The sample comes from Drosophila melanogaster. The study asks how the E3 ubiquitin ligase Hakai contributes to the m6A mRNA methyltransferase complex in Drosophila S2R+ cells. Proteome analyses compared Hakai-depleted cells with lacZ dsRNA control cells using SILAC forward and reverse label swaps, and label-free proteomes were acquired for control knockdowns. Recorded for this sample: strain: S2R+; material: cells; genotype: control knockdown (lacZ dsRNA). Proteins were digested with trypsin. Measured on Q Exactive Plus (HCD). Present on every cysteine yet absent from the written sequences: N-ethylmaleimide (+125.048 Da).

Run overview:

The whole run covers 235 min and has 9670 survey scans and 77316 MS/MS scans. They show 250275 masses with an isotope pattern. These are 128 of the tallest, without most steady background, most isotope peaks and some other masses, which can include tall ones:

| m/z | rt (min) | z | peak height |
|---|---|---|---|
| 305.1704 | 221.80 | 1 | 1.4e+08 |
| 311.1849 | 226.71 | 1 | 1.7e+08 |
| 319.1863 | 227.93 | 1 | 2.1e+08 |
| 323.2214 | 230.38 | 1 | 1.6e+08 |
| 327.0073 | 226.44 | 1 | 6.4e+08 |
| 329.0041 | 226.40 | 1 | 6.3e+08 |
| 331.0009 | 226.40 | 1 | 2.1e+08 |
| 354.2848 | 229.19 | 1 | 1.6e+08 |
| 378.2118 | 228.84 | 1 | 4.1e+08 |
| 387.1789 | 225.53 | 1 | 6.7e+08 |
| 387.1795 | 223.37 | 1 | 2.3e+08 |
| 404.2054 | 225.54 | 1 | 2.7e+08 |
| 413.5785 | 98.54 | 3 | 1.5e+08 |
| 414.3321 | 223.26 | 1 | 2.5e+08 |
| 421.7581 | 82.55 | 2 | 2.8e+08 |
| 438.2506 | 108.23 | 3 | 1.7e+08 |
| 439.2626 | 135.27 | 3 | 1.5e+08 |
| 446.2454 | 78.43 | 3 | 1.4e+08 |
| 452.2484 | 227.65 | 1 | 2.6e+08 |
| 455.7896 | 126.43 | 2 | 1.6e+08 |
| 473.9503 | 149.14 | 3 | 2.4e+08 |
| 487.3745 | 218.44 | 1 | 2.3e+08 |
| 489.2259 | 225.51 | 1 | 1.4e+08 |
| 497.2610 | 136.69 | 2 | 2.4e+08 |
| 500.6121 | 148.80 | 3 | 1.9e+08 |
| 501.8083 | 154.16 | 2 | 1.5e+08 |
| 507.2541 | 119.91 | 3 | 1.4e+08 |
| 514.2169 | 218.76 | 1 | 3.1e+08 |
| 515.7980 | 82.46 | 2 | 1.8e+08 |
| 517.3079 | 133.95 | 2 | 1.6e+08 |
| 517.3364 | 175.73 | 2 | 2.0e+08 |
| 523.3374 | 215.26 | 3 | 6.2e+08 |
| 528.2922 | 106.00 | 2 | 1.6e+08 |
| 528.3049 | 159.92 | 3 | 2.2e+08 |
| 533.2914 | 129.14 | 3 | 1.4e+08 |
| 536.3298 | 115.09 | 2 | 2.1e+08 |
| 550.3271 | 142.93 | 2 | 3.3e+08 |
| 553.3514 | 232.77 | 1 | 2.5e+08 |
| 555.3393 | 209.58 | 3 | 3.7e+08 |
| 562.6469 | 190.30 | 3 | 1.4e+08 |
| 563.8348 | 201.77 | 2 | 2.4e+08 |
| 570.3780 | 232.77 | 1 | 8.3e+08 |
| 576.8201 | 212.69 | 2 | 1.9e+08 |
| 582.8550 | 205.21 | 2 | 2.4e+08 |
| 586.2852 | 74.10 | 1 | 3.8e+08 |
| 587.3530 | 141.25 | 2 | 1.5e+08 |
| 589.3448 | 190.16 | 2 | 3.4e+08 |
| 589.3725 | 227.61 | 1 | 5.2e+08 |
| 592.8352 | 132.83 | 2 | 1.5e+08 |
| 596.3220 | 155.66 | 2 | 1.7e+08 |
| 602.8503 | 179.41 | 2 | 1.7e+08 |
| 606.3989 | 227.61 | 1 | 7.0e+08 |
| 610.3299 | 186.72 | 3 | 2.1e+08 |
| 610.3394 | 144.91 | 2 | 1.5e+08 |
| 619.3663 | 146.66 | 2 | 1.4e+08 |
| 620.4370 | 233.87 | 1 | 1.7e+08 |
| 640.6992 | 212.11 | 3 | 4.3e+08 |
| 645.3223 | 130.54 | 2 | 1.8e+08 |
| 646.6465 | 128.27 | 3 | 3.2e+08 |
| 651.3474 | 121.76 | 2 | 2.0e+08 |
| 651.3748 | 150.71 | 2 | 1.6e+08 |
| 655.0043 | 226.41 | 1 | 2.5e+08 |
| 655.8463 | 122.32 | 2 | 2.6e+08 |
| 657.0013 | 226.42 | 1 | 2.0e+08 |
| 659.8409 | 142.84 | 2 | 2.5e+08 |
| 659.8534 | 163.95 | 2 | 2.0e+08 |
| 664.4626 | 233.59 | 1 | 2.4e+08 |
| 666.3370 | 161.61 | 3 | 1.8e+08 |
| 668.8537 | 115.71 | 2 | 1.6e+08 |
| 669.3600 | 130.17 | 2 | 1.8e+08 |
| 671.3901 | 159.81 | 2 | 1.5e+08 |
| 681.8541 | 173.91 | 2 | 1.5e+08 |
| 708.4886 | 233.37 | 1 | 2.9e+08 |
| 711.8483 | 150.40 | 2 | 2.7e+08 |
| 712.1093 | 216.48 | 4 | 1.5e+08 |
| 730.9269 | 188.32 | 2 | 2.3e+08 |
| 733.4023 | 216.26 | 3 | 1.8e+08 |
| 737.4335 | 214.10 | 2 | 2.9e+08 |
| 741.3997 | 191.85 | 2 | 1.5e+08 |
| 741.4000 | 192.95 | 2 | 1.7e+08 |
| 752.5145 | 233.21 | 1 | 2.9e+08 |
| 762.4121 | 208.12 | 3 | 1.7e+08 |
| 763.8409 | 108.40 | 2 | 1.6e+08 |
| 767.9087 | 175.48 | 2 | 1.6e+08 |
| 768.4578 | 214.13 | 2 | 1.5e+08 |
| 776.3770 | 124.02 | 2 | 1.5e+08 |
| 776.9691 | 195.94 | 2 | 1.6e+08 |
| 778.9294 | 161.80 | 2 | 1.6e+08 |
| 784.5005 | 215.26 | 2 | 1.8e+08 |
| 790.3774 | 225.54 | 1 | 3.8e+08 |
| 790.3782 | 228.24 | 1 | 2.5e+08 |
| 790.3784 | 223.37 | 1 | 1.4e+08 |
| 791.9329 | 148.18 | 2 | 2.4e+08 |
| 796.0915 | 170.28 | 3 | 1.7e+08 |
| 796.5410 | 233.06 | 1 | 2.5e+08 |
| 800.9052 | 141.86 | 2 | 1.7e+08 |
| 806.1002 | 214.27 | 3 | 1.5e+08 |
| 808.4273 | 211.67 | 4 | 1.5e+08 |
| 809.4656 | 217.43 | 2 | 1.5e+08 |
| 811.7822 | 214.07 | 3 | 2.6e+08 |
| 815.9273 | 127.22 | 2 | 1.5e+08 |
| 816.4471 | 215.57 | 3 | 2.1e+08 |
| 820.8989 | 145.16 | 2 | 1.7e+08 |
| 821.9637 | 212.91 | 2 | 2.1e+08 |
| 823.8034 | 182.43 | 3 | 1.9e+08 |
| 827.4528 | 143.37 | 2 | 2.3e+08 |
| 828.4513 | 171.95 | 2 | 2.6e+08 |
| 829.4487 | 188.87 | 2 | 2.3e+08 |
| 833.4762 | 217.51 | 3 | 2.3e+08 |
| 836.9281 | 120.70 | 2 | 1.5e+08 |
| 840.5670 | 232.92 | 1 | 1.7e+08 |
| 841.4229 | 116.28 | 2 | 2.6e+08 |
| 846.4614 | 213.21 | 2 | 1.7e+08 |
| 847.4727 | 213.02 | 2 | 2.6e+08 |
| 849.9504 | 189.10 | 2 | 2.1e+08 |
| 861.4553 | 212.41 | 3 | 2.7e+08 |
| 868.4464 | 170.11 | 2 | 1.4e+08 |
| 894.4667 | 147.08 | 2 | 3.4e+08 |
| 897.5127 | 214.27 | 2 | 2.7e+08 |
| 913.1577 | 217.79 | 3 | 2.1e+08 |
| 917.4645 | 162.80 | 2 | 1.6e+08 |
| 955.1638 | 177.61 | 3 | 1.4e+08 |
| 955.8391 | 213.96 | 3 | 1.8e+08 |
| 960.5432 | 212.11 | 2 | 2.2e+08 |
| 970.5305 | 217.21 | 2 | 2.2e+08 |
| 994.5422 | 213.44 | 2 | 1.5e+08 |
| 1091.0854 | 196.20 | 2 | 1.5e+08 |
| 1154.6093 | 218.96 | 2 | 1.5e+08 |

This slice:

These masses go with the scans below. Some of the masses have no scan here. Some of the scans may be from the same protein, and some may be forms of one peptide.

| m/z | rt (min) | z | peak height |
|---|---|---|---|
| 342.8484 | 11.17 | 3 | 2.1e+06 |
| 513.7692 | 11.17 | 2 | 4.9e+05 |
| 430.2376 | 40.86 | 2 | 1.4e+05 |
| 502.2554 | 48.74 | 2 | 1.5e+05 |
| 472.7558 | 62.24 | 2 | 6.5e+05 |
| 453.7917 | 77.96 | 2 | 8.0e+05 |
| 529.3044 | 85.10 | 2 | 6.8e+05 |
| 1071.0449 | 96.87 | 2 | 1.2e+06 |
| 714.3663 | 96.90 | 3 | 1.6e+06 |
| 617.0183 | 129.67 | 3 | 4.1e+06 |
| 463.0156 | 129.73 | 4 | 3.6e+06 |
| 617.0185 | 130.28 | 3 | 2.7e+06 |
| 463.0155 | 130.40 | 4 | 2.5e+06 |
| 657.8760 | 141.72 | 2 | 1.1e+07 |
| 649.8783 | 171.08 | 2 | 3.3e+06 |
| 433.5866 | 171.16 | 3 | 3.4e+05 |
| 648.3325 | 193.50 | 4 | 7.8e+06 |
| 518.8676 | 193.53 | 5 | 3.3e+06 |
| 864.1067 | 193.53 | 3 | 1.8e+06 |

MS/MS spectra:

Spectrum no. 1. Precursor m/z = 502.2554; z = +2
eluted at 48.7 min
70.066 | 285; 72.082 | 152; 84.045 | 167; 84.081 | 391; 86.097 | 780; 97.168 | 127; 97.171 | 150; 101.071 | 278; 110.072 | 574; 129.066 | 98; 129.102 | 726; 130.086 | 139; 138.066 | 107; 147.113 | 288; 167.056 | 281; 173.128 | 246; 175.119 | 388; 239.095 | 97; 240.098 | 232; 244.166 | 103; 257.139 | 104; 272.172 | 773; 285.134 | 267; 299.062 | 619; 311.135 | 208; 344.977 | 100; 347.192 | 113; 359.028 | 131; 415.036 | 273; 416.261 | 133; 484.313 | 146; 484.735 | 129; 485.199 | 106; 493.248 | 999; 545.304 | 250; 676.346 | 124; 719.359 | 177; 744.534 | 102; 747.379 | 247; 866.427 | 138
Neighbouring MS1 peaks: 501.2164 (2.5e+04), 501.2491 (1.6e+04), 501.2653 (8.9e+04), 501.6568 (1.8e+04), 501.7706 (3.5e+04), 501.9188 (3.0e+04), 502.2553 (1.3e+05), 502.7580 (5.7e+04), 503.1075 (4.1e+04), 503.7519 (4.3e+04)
Sequence: QQAMELQR
How sure: fairly high, 90%
Source protein: Vacuolar protein sorting-associated protein 18 homolog (dor, Q24314)
Fragment assignments: 493.248: precursor-H2O++, 86.097: immonium L/I, 175.119: y(1), 101.071: a(1), 545.304: y(4), 747.379: y(6), 240.098: b(2)-NH3, 311.135: b(3)-NH3, 84.045: immonium E-H2O, 416.261: y(3), 676.346: y(5)

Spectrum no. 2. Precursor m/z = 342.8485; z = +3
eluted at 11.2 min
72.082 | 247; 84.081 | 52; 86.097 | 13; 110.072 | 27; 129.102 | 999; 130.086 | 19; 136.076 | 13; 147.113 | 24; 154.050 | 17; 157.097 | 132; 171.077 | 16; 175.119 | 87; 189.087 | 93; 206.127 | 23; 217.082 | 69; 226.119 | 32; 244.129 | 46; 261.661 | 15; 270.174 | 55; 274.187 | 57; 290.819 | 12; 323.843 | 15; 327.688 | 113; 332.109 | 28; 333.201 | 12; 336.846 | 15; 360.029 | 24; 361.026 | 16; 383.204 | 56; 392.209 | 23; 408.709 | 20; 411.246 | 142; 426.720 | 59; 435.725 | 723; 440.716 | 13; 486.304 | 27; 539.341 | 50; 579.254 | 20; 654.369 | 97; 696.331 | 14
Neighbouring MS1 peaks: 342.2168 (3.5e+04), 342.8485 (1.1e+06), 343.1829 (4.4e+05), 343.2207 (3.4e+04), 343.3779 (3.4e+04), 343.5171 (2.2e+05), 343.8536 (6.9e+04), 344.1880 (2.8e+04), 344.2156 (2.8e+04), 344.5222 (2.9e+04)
Sequence: GVSEDKHVR
How sure: high, 99%
Source protein: Golgi complex-localized glycoprotein 1, isoform B (Glg1, M9PIG4)
Fragment assignments: 129.102: a(2), 435.725: y(7)++, 72.082: immonium V, 411.246: y(3), 157.097: b(2), 327.688: y(5)++, 654.369: y(5), 189.087: internal-SE-CO, 175.119: y(1), 217.082: internal-SE, 274.187: y(2), 383.204: y(6)-H2O++, 270.174: y(4)++, 84.081: immonium K-NH3, 539.341: y(4), 244.129: b(3), 226.119: b(3)-H2O, 332.109: internal-SED, 110.072: immonium H, 206.127: y(3)++, 392.209: y(6)++, 336.846: precursor-H2O+++, 261.661: y(4)-NH3++, 323.843: y(8)+++, 290.819: y(7)+++

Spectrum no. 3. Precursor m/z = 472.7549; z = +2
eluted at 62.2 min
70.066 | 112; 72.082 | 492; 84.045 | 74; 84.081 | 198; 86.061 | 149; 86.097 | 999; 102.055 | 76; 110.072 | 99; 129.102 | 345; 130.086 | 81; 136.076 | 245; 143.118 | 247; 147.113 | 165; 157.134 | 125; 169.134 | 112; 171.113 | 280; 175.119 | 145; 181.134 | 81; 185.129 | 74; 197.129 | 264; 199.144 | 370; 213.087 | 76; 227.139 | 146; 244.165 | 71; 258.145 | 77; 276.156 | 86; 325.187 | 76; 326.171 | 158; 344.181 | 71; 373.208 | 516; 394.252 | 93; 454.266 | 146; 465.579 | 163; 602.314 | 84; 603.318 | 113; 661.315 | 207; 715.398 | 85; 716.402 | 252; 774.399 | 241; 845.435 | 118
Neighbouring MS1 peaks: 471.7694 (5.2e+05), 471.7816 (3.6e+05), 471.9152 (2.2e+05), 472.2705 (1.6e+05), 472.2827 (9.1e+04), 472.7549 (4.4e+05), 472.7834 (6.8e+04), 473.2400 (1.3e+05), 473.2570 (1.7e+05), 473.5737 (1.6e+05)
Sequence: VAIDVDNAK
How sure: high, 99%
Source protein: Golgi complex-localized glycoprotein 1, isoform B (Glg1, M9PIG4)
Fragment assignments: 86.097: immonium L/I, 72.082: immonium V, 129.102: y(1)-H2O, 171.113: b(2), 143.118: a(2), 774.399: y(7), 661.315: y(6), 84.081: immonium K-NH3, 147.113: y(1), 845.435: y(8), 130.086: y(1)-NH3

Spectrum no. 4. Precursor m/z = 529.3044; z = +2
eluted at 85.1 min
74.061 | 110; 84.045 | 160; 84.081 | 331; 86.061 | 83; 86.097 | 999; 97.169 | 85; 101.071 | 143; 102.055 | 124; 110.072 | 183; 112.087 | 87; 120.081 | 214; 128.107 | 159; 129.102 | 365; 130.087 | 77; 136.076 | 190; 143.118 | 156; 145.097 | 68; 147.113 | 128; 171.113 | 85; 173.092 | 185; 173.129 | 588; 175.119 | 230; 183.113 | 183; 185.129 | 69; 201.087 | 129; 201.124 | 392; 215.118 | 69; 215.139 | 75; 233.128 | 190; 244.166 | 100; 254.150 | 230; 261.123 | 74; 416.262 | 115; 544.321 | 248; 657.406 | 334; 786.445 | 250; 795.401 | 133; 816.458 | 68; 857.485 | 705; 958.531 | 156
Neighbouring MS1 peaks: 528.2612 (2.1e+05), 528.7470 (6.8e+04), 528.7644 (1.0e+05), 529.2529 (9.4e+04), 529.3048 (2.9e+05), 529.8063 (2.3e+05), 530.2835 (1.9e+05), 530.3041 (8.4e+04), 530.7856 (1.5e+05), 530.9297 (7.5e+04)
Sequence: VTAELQQLR
How sure: high, 99%
Source protein: Vacuolar protein sorting-associated protein 18 homolog (dor, Q24314)
Fragment assignments: 86.097: immonium L/I, 857.485: y(7), 173.129: a(2), 201.124: b(2), 657.406: y(5), 786.445: y(6), 544.321: y(4), 175.119: y(1), 254.150: b(3)-H2O, 173.092: internal-TA, 183.113: b(2)-H2O, 84.045: immonium E-H2O, 958.531: y(8), 101.071: immonium Q, 201.087: internal-AE, 102.055: immonium E, 416.262: y(3), 74.061: immonium T, 244.166: a(3), 112.087: immonium R-NH3, 145.097: internal-TA-CO

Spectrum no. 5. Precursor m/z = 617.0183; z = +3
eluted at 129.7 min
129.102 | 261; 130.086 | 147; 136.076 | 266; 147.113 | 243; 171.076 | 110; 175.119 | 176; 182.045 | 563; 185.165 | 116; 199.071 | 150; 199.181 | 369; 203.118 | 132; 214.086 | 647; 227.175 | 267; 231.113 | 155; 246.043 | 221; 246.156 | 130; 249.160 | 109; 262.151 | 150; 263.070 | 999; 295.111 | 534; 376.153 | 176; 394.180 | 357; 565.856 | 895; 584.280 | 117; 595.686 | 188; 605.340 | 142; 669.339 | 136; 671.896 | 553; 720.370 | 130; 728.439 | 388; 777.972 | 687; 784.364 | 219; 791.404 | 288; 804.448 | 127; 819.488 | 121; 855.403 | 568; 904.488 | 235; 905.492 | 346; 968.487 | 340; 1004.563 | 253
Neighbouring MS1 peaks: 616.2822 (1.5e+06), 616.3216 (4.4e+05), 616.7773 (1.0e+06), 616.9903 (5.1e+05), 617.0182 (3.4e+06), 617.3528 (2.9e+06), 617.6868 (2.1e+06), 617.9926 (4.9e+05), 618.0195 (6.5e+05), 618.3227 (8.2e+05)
Sequence: FM(ox)VLPDKRPIINYVK
How sure: fairly high, 90%
Source protein: Vacuolar protein sorting-associated protein 18 homolog (dor, Q24314)
Fragment assignments: 565.856: y(9)++, 777.972: y(13)++, 671.896: y(11)++, 295.111: b(2), 728.439: y(12)++, 394.180: b(3), 136.076: immonium Y, 129.102: y(1)-H2O, 147.113: y(1), 595.686: precursor-CH4SO+++, 231.113: b(2)-CH4SO, 262.151: y(4)++, 130.086: y(1)-NH3

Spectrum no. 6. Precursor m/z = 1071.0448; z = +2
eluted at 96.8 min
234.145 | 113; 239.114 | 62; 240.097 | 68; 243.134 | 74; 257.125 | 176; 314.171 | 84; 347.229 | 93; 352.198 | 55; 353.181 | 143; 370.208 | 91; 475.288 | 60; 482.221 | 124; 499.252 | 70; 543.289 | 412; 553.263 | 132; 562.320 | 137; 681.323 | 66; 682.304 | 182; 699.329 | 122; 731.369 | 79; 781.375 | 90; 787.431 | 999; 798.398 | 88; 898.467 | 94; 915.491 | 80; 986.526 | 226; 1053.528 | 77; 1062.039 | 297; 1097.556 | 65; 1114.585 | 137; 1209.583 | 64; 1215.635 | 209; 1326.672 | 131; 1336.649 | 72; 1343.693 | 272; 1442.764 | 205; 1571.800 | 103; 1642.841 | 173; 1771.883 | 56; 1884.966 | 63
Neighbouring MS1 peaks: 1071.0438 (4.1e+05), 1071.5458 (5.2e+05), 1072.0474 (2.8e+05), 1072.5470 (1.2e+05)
Sequence: QQLEAEVQTQAQPQSGALSK
How sure: high, 99%
Source protein: Vacuolar protein sorting-associated protein 18 homolog (dor, Q24314)
Fragment assignments: 787.431: y(8), 1062.039: precursor-H2O++, 1343.693: y(13), 986.526: y(10), 1215.635: y(12), 1442.764: y(14), 682.304: b(6)-NH3, 257.125: b(2), 1642.841: y(16), 353.181: b(3)-NH3, 1114.585: y(11), 562.320: y(6), 553.263: b(5)-NH3, 1326.672: y(13)-NH3, 482.221: b(4)-NH3, 699.329: b(6), 234.145: y(2), 1571.800: y(15), 898.467: y(9)-NH3, 347.229: y(3), 370.208: b(3), 781.375: b(7)-NH3, 798.398: b(7), 314.171: internal-LEA, 915.491: y(9), 243.134: internal-LE, 1336.649: b(12)-H2O, 499.252: b(4), 240.097: b(2)-NH3, 681.323: b(6)-H2O, 1097.556: y(11)-NH3, 1209.583: b(11)-NH3, 1884.966: y(18), 239.114: b(2)-H2O, 475.288: y(5), 1771.883: y(17), 352.198: b(3)-H2O

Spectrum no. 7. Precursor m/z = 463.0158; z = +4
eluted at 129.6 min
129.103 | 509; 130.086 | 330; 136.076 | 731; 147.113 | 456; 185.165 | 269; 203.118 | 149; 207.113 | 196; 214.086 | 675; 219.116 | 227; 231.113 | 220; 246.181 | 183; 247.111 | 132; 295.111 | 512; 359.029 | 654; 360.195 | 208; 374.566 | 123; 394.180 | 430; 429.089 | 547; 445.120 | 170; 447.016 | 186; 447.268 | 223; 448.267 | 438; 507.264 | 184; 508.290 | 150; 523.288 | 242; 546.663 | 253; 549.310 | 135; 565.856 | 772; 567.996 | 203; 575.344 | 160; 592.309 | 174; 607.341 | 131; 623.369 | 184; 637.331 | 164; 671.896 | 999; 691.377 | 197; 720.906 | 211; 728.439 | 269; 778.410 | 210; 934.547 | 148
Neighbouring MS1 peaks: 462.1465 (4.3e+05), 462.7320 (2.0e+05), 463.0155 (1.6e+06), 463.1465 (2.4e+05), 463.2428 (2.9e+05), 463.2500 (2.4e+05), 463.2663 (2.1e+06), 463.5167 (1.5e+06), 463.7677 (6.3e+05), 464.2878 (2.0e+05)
The same neutral mass as scan 5, in a different charge state and at about the same time. Shared peaks include that scan's b(2), b(3), y(1), y(9)++, y(11)++ and y(12)++.
Sequence: FM(ox)VLPDKRPIINYVK
How sure: high, 99%
Source protein: Vacuolar protein sorting-associated protein 18 homolog (dor, Q24314)
Fragment assignments: 671.896: y(11)++, 565.856: y(9)++, 136.076: immonium Y, 295.111: b(2), 129.103: y(1)-H2O, 147.113: y(1), 448.267: y(11)+++, 394.180: b(3), 130.086: y(1)-NH3, 728.439: y(12)++, 523.288: y(4), 219.116: internal-M(ox)V-CO, 447.268: precursor-CH4SO++++ 13C, 231.113: b(2)-CH4SO, 720.906: b(12)++, 360.195: internal-M(ox)VL, 567.996: y(14)+++, 447.016: precursor-CH4SO++++, 623.369: y(10)++, 507.264: b(4), 246.181: y(2), 247.111: internal-M(ox)V, 607.341: b(10)++

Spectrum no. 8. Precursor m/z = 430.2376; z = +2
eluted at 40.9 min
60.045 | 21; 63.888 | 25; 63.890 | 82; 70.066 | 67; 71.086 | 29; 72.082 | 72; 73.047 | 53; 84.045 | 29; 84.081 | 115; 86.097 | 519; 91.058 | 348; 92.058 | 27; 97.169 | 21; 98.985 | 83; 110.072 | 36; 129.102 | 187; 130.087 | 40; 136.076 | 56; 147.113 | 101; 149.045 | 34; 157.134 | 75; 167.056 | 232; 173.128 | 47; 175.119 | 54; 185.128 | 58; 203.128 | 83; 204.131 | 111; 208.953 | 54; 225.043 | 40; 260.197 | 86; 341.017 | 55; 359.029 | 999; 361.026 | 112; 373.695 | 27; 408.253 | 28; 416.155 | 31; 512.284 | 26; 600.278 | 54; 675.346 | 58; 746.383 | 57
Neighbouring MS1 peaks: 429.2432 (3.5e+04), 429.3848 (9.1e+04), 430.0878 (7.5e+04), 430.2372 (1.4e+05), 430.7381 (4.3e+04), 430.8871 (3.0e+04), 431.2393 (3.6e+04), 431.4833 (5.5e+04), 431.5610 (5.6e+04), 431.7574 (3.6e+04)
Sequence: IAYHDIK
How sure: high, 99%
Source protein: Vacuolar protein sorting-associated protein 18 homolog (dor, Q24314)
Fragment assignments: 86.097: immonium L/I, 129.102: y(1)-H2O, 84.081: immonium K-NH3, 147.113: y(1), 260.197: y(2), 157.134: a(2), 185.128: b(2), 675.346: y(5), 746.383: y(6), 136.076: immonium Y, 600.278: b(5), 130.087: y(1)-NH3, 110.072: immonium H, 416.155: internal-YHD, 373.695: y(6)++, 512.284: y(4)

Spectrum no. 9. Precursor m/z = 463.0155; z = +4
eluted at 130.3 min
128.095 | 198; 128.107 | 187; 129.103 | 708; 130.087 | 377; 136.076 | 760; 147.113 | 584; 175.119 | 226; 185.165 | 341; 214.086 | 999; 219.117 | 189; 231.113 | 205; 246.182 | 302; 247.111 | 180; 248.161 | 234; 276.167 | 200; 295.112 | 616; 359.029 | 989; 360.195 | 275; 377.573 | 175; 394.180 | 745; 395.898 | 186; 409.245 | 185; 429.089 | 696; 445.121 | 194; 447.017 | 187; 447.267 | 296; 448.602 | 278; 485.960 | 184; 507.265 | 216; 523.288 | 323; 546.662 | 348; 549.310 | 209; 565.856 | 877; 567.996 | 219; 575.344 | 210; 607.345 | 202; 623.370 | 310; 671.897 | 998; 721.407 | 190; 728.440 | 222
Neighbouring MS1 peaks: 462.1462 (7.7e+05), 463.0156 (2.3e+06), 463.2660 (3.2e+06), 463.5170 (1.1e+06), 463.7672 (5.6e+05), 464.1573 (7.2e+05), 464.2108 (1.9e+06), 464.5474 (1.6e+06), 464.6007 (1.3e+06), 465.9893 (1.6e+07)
Same neutral mass as scan 5, in a different charge state. Recurring here: scan 5's b(2), b(3), y(1), y(9)++, y(11)++ and y(12)++.
Sequence: FM(ox)VLPDKRPIINYVK
How sure: high, 99%
Source protein: Vacuolar protein sorting-associated protein 18 homolog (dor, Q24314)
Fragment assignments: 671.897: y(11)++, 565.856: y(9)++, 136.076: immonium Y, 394.180: b(3), 129.103: y(1)-H2O, 295.112: b(2), 147.113: y(1), 130.087: y(1)-NH3, 523.288: y(4), 623.370: y(10)++, 246.182: y(2), 447.267: precursor-CH4SO++++ 13C, 360.195: internal-M(ox)VL, 728.440: y(12)++, 567.996: y(14)+++, 507.265: b(4), 231.113: b(2)-CH4SO, 607.345: b(10)++, 219.117: internal-M(ox)V-CO, 447.017: precursor-CH4SO++++, 409.245: y(3), 485.960: y(12)+++, 247.111: internal-M(ox)V, 377.573: y(9)+++

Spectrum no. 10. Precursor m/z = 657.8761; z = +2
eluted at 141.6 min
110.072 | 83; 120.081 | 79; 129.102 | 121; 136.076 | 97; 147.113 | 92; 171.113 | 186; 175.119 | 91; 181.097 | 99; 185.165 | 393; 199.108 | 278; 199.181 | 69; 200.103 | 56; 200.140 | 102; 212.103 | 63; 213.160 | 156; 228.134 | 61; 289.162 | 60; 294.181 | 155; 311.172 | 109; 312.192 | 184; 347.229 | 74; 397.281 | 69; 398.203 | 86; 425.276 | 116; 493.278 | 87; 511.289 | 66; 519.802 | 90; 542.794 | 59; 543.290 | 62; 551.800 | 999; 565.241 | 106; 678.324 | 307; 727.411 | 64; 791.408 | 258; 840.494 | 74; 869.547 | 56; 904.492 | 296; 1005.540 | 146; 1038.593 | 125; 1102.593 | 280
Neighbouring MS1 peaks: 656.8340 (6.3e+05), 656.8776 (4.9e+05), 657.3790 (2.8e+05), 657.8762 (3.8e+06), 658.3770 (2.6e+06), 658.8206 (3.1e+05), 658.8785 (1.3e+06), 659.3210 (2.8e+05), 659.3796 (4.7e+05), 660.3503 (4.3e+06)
Sequence: LVPTLIIM(ox)ENR
How sure: high, 99%
Source protein: Vacuolar protein sorting-associated protein 18 homolog (dor, Q24314)
Fragment assignments: 551.800: y(9)++, 185.165: a(2), 678.324: y(5), 904.492: y(7), 1102.593: y(9), 199.108: internal-PT, 791.408: y(6), 171.113: internal-PT-CO, 312.192: internal-PTL, 213.160: b(2), 294.181: internal-PTL-H2O, 1005.540: y(8), 1038.593: y(9)-CH4SO, 425.276: internal-PTLI, 565.241: y(4), 181.097: internal-PT-H2O, 175.119: y(1), 519.802: y(9)-CH4SO++, 840.494: y(7)-CH4SO, 727.411: y(6)-CH4SO, 543.290: y(9)-NH3++, 289.162: y(2), 542.794: y(9)-H2O++

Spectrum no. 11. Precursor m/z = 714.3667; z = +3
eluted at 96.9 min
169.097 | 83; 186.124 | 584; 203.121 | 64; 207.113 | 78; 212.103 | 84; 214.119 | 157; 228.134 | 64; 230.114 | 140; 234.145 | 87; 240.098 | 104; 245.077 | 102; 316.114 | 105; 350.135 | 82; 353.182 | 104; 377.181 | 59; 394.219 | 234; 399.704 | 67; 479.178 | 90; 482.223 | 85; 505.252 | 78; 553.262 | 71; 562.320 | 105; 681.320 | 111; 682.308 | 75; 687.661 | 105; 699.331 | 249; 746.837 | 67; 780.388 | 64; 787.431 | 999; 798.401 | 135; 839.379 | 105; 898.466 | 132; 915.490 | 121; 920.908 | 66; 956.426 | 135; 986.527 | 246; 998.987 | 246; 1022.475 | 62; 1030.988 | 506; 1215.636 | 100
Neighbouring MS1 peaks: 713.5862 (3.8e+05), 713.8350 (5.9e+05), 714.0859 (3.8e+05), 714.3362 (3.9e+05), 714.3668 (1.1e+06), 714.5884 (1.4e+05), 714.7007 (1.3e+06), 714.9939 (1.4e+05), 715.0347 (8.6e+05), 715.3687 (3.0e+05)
Same neutral mass as scan 6, at another charge and at about the same time. The peaks in common include that scan's b(6), b(7), y(2), y(6), y(8), y(9), y(10) and y(12).
Sequence: QQLEAEVQTQAQPQSGALSK
How sure: fairly high, 90%
Source protein: Vacuolar protein sorting-associated protein 18 homolog (dor, Q24314)
Fragment assignments: 787.431: y(8), 699.331: b(6), 986.527: y(10), 394.219: y(8)++, 230.114: internal-QT, 798.401: b(7), 898.466: y(9)-NH3, 915.490: y(9), 681.320: b(6)-H2O, 562.320: y(6), 240.098: b(2)-NH3, 353.182: b(3)-NH3, 1215.636: y(12), 234.145: y(2), 482.223: b(4)-NH3, 212.103: internal-QT-H2O, 682.308: b(6)-NH3, 553.262: b(5)-NH3, 780.388: b(7)-H2O, 228.134: internal-VQ

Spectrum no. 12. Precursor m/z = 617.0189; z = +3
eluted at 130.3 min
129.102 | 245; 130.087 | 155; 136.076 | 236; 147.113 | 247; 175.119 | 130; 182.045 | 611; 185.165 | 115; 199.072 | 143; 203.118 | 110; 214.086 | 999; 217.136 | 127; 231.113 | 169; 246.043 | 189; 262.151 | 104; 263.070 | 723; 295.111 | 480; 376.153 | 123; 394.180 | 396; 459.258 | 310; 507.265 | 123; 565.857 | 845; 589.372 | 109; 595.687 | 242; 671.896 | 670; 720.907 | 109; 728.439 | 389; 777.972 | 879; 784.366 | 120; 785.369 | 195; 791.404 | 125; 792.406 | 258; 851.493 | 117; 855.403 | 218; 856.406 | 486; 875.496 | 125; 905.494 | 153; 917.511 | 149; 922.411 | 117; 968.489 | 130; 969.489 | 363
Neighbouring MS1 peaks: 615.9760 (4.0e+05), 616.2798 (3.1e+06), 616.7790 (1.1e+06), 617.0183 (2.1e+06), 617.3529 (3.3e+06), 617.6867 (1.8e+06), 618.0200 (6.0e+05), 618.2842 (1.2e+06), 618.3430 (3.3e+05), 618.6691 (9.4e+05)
Same neutral mass as scan 7, in a different charge state. Shared peaks include that scan's b(2), b(3), b(4), b(12)++, y(1), y(9)++, y(11)++ and y(12)++.
Sequence: FM(ox)VLPDKRPIINYVK
How sure: high, 99%
Source protein: Vacuolar protein sorting-associated protein 18 homolog (dor, Q24314)
Fragment assignments: 777.972: y(13)++, 565.857: y(9)++, 671.896: y(11)++, 295.111: b(2), 394.180: b(3), 728.439: y(12)++, 147.113: y(1), 129.102: y(1)-H2O, 595.687: precursor-CH4SO+++, 136.076: immonium Y, 231.113: b(2)-CH4SO, 130.087: y(1)-NH3, 507.265: b(4), 851.493: y(14)++, 720.907: b(12)++, 262.151: y(4)++

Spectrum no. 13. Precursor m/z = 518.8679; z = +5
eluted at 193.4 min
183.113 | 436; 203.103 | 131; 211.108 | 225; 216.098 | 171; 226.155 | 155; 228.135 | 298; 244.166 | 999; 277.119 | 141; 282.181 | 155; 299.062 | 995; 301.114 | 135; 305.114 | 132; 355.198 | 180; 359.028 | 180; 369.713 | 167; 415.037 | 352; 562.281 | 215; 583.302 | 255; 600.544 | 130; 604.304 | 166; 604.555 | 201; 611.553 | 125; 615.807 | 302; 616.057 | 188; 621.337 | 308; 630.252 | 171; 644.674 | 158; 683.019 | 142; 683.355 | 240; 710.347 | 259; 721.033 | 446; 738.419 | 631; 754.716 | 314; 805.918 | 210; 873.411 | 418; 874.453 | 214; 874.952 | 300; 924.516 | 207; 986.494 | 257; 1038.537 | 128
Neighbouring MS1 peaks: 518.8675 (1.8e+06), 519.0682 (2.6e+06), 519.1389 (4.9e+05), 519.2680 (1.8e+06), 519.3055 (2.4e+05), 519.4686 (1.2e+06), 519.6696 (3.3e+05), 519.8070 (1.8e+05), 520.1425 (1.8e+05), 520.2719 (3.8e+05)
Sequence: LNTTNDAIHNFLLHLYAEHEPK
How sure: high, 99%
Source protein: Vacuolar protein sorting-associated protein 18 homolog (dor, Q24314)
Fragment assignments: 244.166: y(2), 721.033: y(18)+++, 873.411: y(7), 754.716: y(19)+++, 874.952: y(14)++ 13C, 228.135: b(2), 710.347: y(6), 986.494: y(8), 583.302: y(14)+++, 683.355: y(17)+++ 13C, 211.108: b(2)-NH3, 562.281: y(9)++, 874.453: y(14)++, 805.918: y(13)++, 355.198: y(3)-H2O, 216.098: internal-NT, 644.674: y(16)+++, 226.155: y(2)-H2O, 683.019: y(17)+++, 301.114: internal-NDA, 203.103: internal-TT

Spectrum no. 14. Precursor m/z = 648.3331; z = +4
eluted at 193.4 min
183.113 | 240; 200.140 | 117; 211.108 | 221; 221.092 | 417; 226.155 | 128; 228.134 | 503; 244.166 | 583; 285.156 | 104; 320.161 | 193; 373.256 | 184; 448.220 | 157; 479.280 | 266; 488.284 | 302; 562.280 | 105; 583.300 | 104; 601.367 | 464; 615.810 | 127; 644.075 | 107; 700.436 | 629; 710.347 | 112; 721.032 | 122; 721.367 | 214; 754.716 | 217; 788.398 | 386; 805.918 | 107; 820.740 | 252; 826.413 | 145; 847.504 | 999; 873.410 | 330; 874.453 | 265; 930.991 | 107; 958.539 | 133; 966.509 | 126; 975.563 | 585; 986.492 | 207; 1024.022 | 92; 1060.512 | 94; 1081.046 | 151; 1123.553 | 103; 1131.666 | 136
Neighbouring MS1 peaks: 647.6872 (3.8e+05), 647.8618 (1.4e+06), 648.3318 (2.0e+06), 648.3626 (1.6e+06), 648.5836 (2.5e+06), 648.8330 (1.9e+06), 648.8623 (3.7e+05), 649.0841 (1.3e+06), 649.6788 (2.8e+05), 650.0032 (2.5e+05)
Same neutral mass as scan 13, at another charge and at about the same time. The peaks in common include that scan's y(7), y(8), y(9)++, y(13)++, y(14)++, y(14)+++, y(18)+++ and y(19)+++.
Sequence: LNTTNDAIHNFLLHLYAEHEPK
How sure: high, 99%
Source protein: Vacuolar protein sorting-associated protein 18 homolog (dor, Q24314)
Fragment assignments: 244.166: y(2), 228.134: b(2), 788.398: y(20)+++, 873.410: y(7), 874.453: y(14)++, 211.108: b(2)-NH3, 754.716: y(19)+++, 721.367: y(18)+++ 13C, 986.492: y(8), 320.161: y(5)++, 1081.046: y(18)++, 826.413: y(21)+++, 226.155: y(2)-H2O, 966.509: y(16)++, 721.032: y(18)+++, 200.140: a(2), 710.347: y(6), 644.075: precursor-NH3++++, 930.991: y(15)++, 805.918: y(13)++, 562.280: y(9)++, 583.300: y(14)+++, 1123.553: y(9), 1024.022: y(17)++
Likely interfering peptide: YGVQFVLDVVR [z=2] - 221.092: b(2), 373.256: y(3), 448.220: b(4), 488.284: y(4), 601.367: y(5), 700.436: y(6), 847.504: y(7), 975.563: y(8)

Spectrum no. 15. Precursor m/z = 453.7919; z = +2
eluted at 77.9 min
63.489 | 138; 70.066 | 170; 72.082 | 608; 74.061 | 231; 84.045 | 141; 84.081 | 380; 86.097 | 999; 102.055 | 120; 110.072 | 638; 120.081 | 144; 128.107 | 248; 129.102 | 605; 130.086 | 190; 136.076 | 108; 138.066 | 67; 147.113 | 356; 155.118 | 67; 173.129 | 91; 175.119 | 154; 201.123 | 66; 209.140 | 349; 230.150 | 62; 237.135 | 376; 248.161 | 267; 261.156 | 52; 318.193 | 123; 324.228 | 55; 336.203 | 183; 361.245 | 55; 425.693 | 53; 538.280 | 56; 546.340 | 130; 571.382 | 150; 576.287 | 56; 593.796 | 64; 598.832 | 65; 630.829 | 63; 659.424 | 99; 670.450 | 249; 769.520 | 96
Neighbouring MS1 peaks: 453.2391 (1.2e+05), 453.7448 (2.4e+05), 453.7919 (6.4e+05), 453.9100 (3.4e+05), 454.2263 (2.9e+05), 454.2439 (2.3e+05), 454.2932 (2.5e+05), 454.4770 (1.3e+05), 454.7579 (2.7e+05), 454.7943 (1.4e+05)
Sequence: HVVPLLTK
How sure: high, 99%
Source protein: Vacuolar protein sorting-associated protein 18 homolog (dor, Q24314)
Fragment assignments: 86.097: immonium L/I, 110.072: immonium H, 72.082: immonium V, 129.102: y(1)-H2O, 84.081: immonium K-NH3, 237.135: b(2), 147.113: y(1), 209.140: a(2), 248.161: y(2), 670.450: y(6), 74.061: immonium T, 130.086: y(1)-NH3, 336.203: b(3), 70.066: immonium P, 571.382: y(5), 546.340: b(5), 318.193: b(3)-H2O, 659.424: b(6), 769.520: y(7), 230.150: y(2)-H2O, 324.228: internal-PLL, 361.245: y(3)

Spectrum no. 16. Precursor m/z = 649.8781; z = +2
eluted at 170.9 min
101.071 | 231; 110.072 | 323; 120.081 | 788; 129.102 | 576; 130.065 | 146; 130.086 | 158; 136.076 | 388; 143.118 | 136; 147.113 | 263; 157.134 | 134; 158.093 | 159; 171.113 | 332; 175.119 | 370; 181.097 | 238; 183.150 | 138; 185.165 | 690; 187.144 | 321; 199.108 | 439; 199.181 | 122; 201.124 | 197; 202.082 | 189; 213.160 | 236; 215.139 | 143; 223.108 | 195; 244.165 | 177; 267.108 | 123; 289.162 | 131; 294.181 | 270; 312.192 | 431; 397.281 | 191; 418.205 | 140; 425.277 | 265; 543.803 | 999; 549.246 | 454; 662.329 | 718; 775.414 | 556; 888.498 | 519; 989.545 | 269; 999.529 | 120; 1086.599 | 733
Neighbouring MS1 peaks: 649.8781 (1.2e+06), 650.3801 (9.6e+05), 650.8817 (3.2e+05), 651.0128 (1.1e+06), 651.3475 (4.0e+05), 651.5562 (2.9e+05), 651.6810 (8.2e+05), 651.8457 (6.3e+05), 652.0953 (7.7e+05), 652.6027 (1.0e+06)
Compared with scan 10, the neutral mass is about 16.00 Da lighter. Recurring here: that scan's b(2), y(1) and y(2). Shifted by that mass: that scan's y(4) to 549.246, y(5) to 662.329, y(6) to 775.414, y(7) to 888.498, y(8) to 989.545.
Sequence: LVPTLIIMENR
How sure: high, 99%
Source protein: Vacuolar protein sorting-associated protein 18 homolog (dor, Q24314)
Fragment assignments: 543.803: y(9)++, 1086.599: y(9), 662.329: y(5), 185.165: a(2), 775.414: y(6), 888.498: y(7), 549.246: y(4), 199.108: internal-PT, 312.192: internal-PTL, 175.119: y(1), 171.113: internal-PT-CO, 187.144: internal-TL-CO, 294.181: internal-PTL-H2O, 989.545: y(8), 425.277: internal-PTLI, 181.097: internal-PT-H2O, 213.160: b(2), 158.093: y(1)-NH3, 215.139: internal-TL, 418.205: y(3), 289.162: y(2)

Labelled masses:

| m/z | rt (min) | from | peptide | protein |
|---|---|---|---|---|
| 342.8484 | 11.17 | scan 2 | GVSEDKHVR | Glg1 |
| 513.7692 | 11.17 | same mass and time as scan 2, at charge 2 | GVSEDKHVR | Glg1 |
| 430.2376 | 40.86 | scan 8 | IAYHDIK | dor |
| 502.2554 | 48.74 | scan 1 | QQAMELQR | dor |
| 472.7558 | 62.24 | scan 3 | VAIDVDNAK | Glg1 |
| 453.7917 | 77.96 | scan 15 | HVVPLLTK | dor |
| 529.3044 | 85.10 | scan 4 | VTAELQQLR | dor |
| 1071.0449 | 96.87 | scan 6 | QQLEAEVQTQAQPQSGALSK | dor |
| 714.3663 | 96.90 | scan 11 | QQLEAEVQTQAQPQSGALSK | dor |
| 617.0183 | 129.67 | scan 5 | FM(ox)VLPDKRPIINYVK | dor |
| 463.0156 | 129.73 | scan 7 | FM(ox)VLPDKRPIINYVK | dor |
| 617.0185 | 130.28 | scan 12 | FM(ox)VLPDKRPIINYVK | dor |
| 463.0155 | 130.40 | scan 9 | FM(ox)VLPDKRPIINYVK | dor |
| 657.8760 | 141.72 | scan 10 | LVPTLIIM(ox)ENR | dor |
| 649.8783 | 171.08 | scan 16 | LVPTLIIMENR | dor |
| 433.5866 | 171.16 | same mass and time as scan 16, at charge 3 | LVPTLIIMENR | dor |
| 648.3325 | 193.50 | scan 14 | LNTTNDAIHNFLLHLYAEHEPK | dor |
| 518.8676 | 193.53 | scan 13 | LNTTNDAIHNFLLHLYAEHEPK | dor |
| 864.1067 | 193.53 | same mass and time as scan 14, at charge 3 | LNTTNDAIHNFLLHLYAEHEPK | dor |

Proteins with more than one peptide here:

- Scans 1, 4, 5, 6, 7, 8, 9, 10, 11, 12, 13, 14, 15 and 16: 8 peptides of Vacuolar protein sorting-associated protein 18 homolog (dor, Q24314). These scans cover residues 489-503, 662-672, 689-710, 791-797, 865-873, 914-921 and 932-959 of its 1002 residues.
- Scans 2 and 3: 2 peptides of Golgi complex-localized glycoprotein 1, isoform B (Glg1, M9PIG4). These scans cover residues 27-35 and 295-303 of its 1107 residues.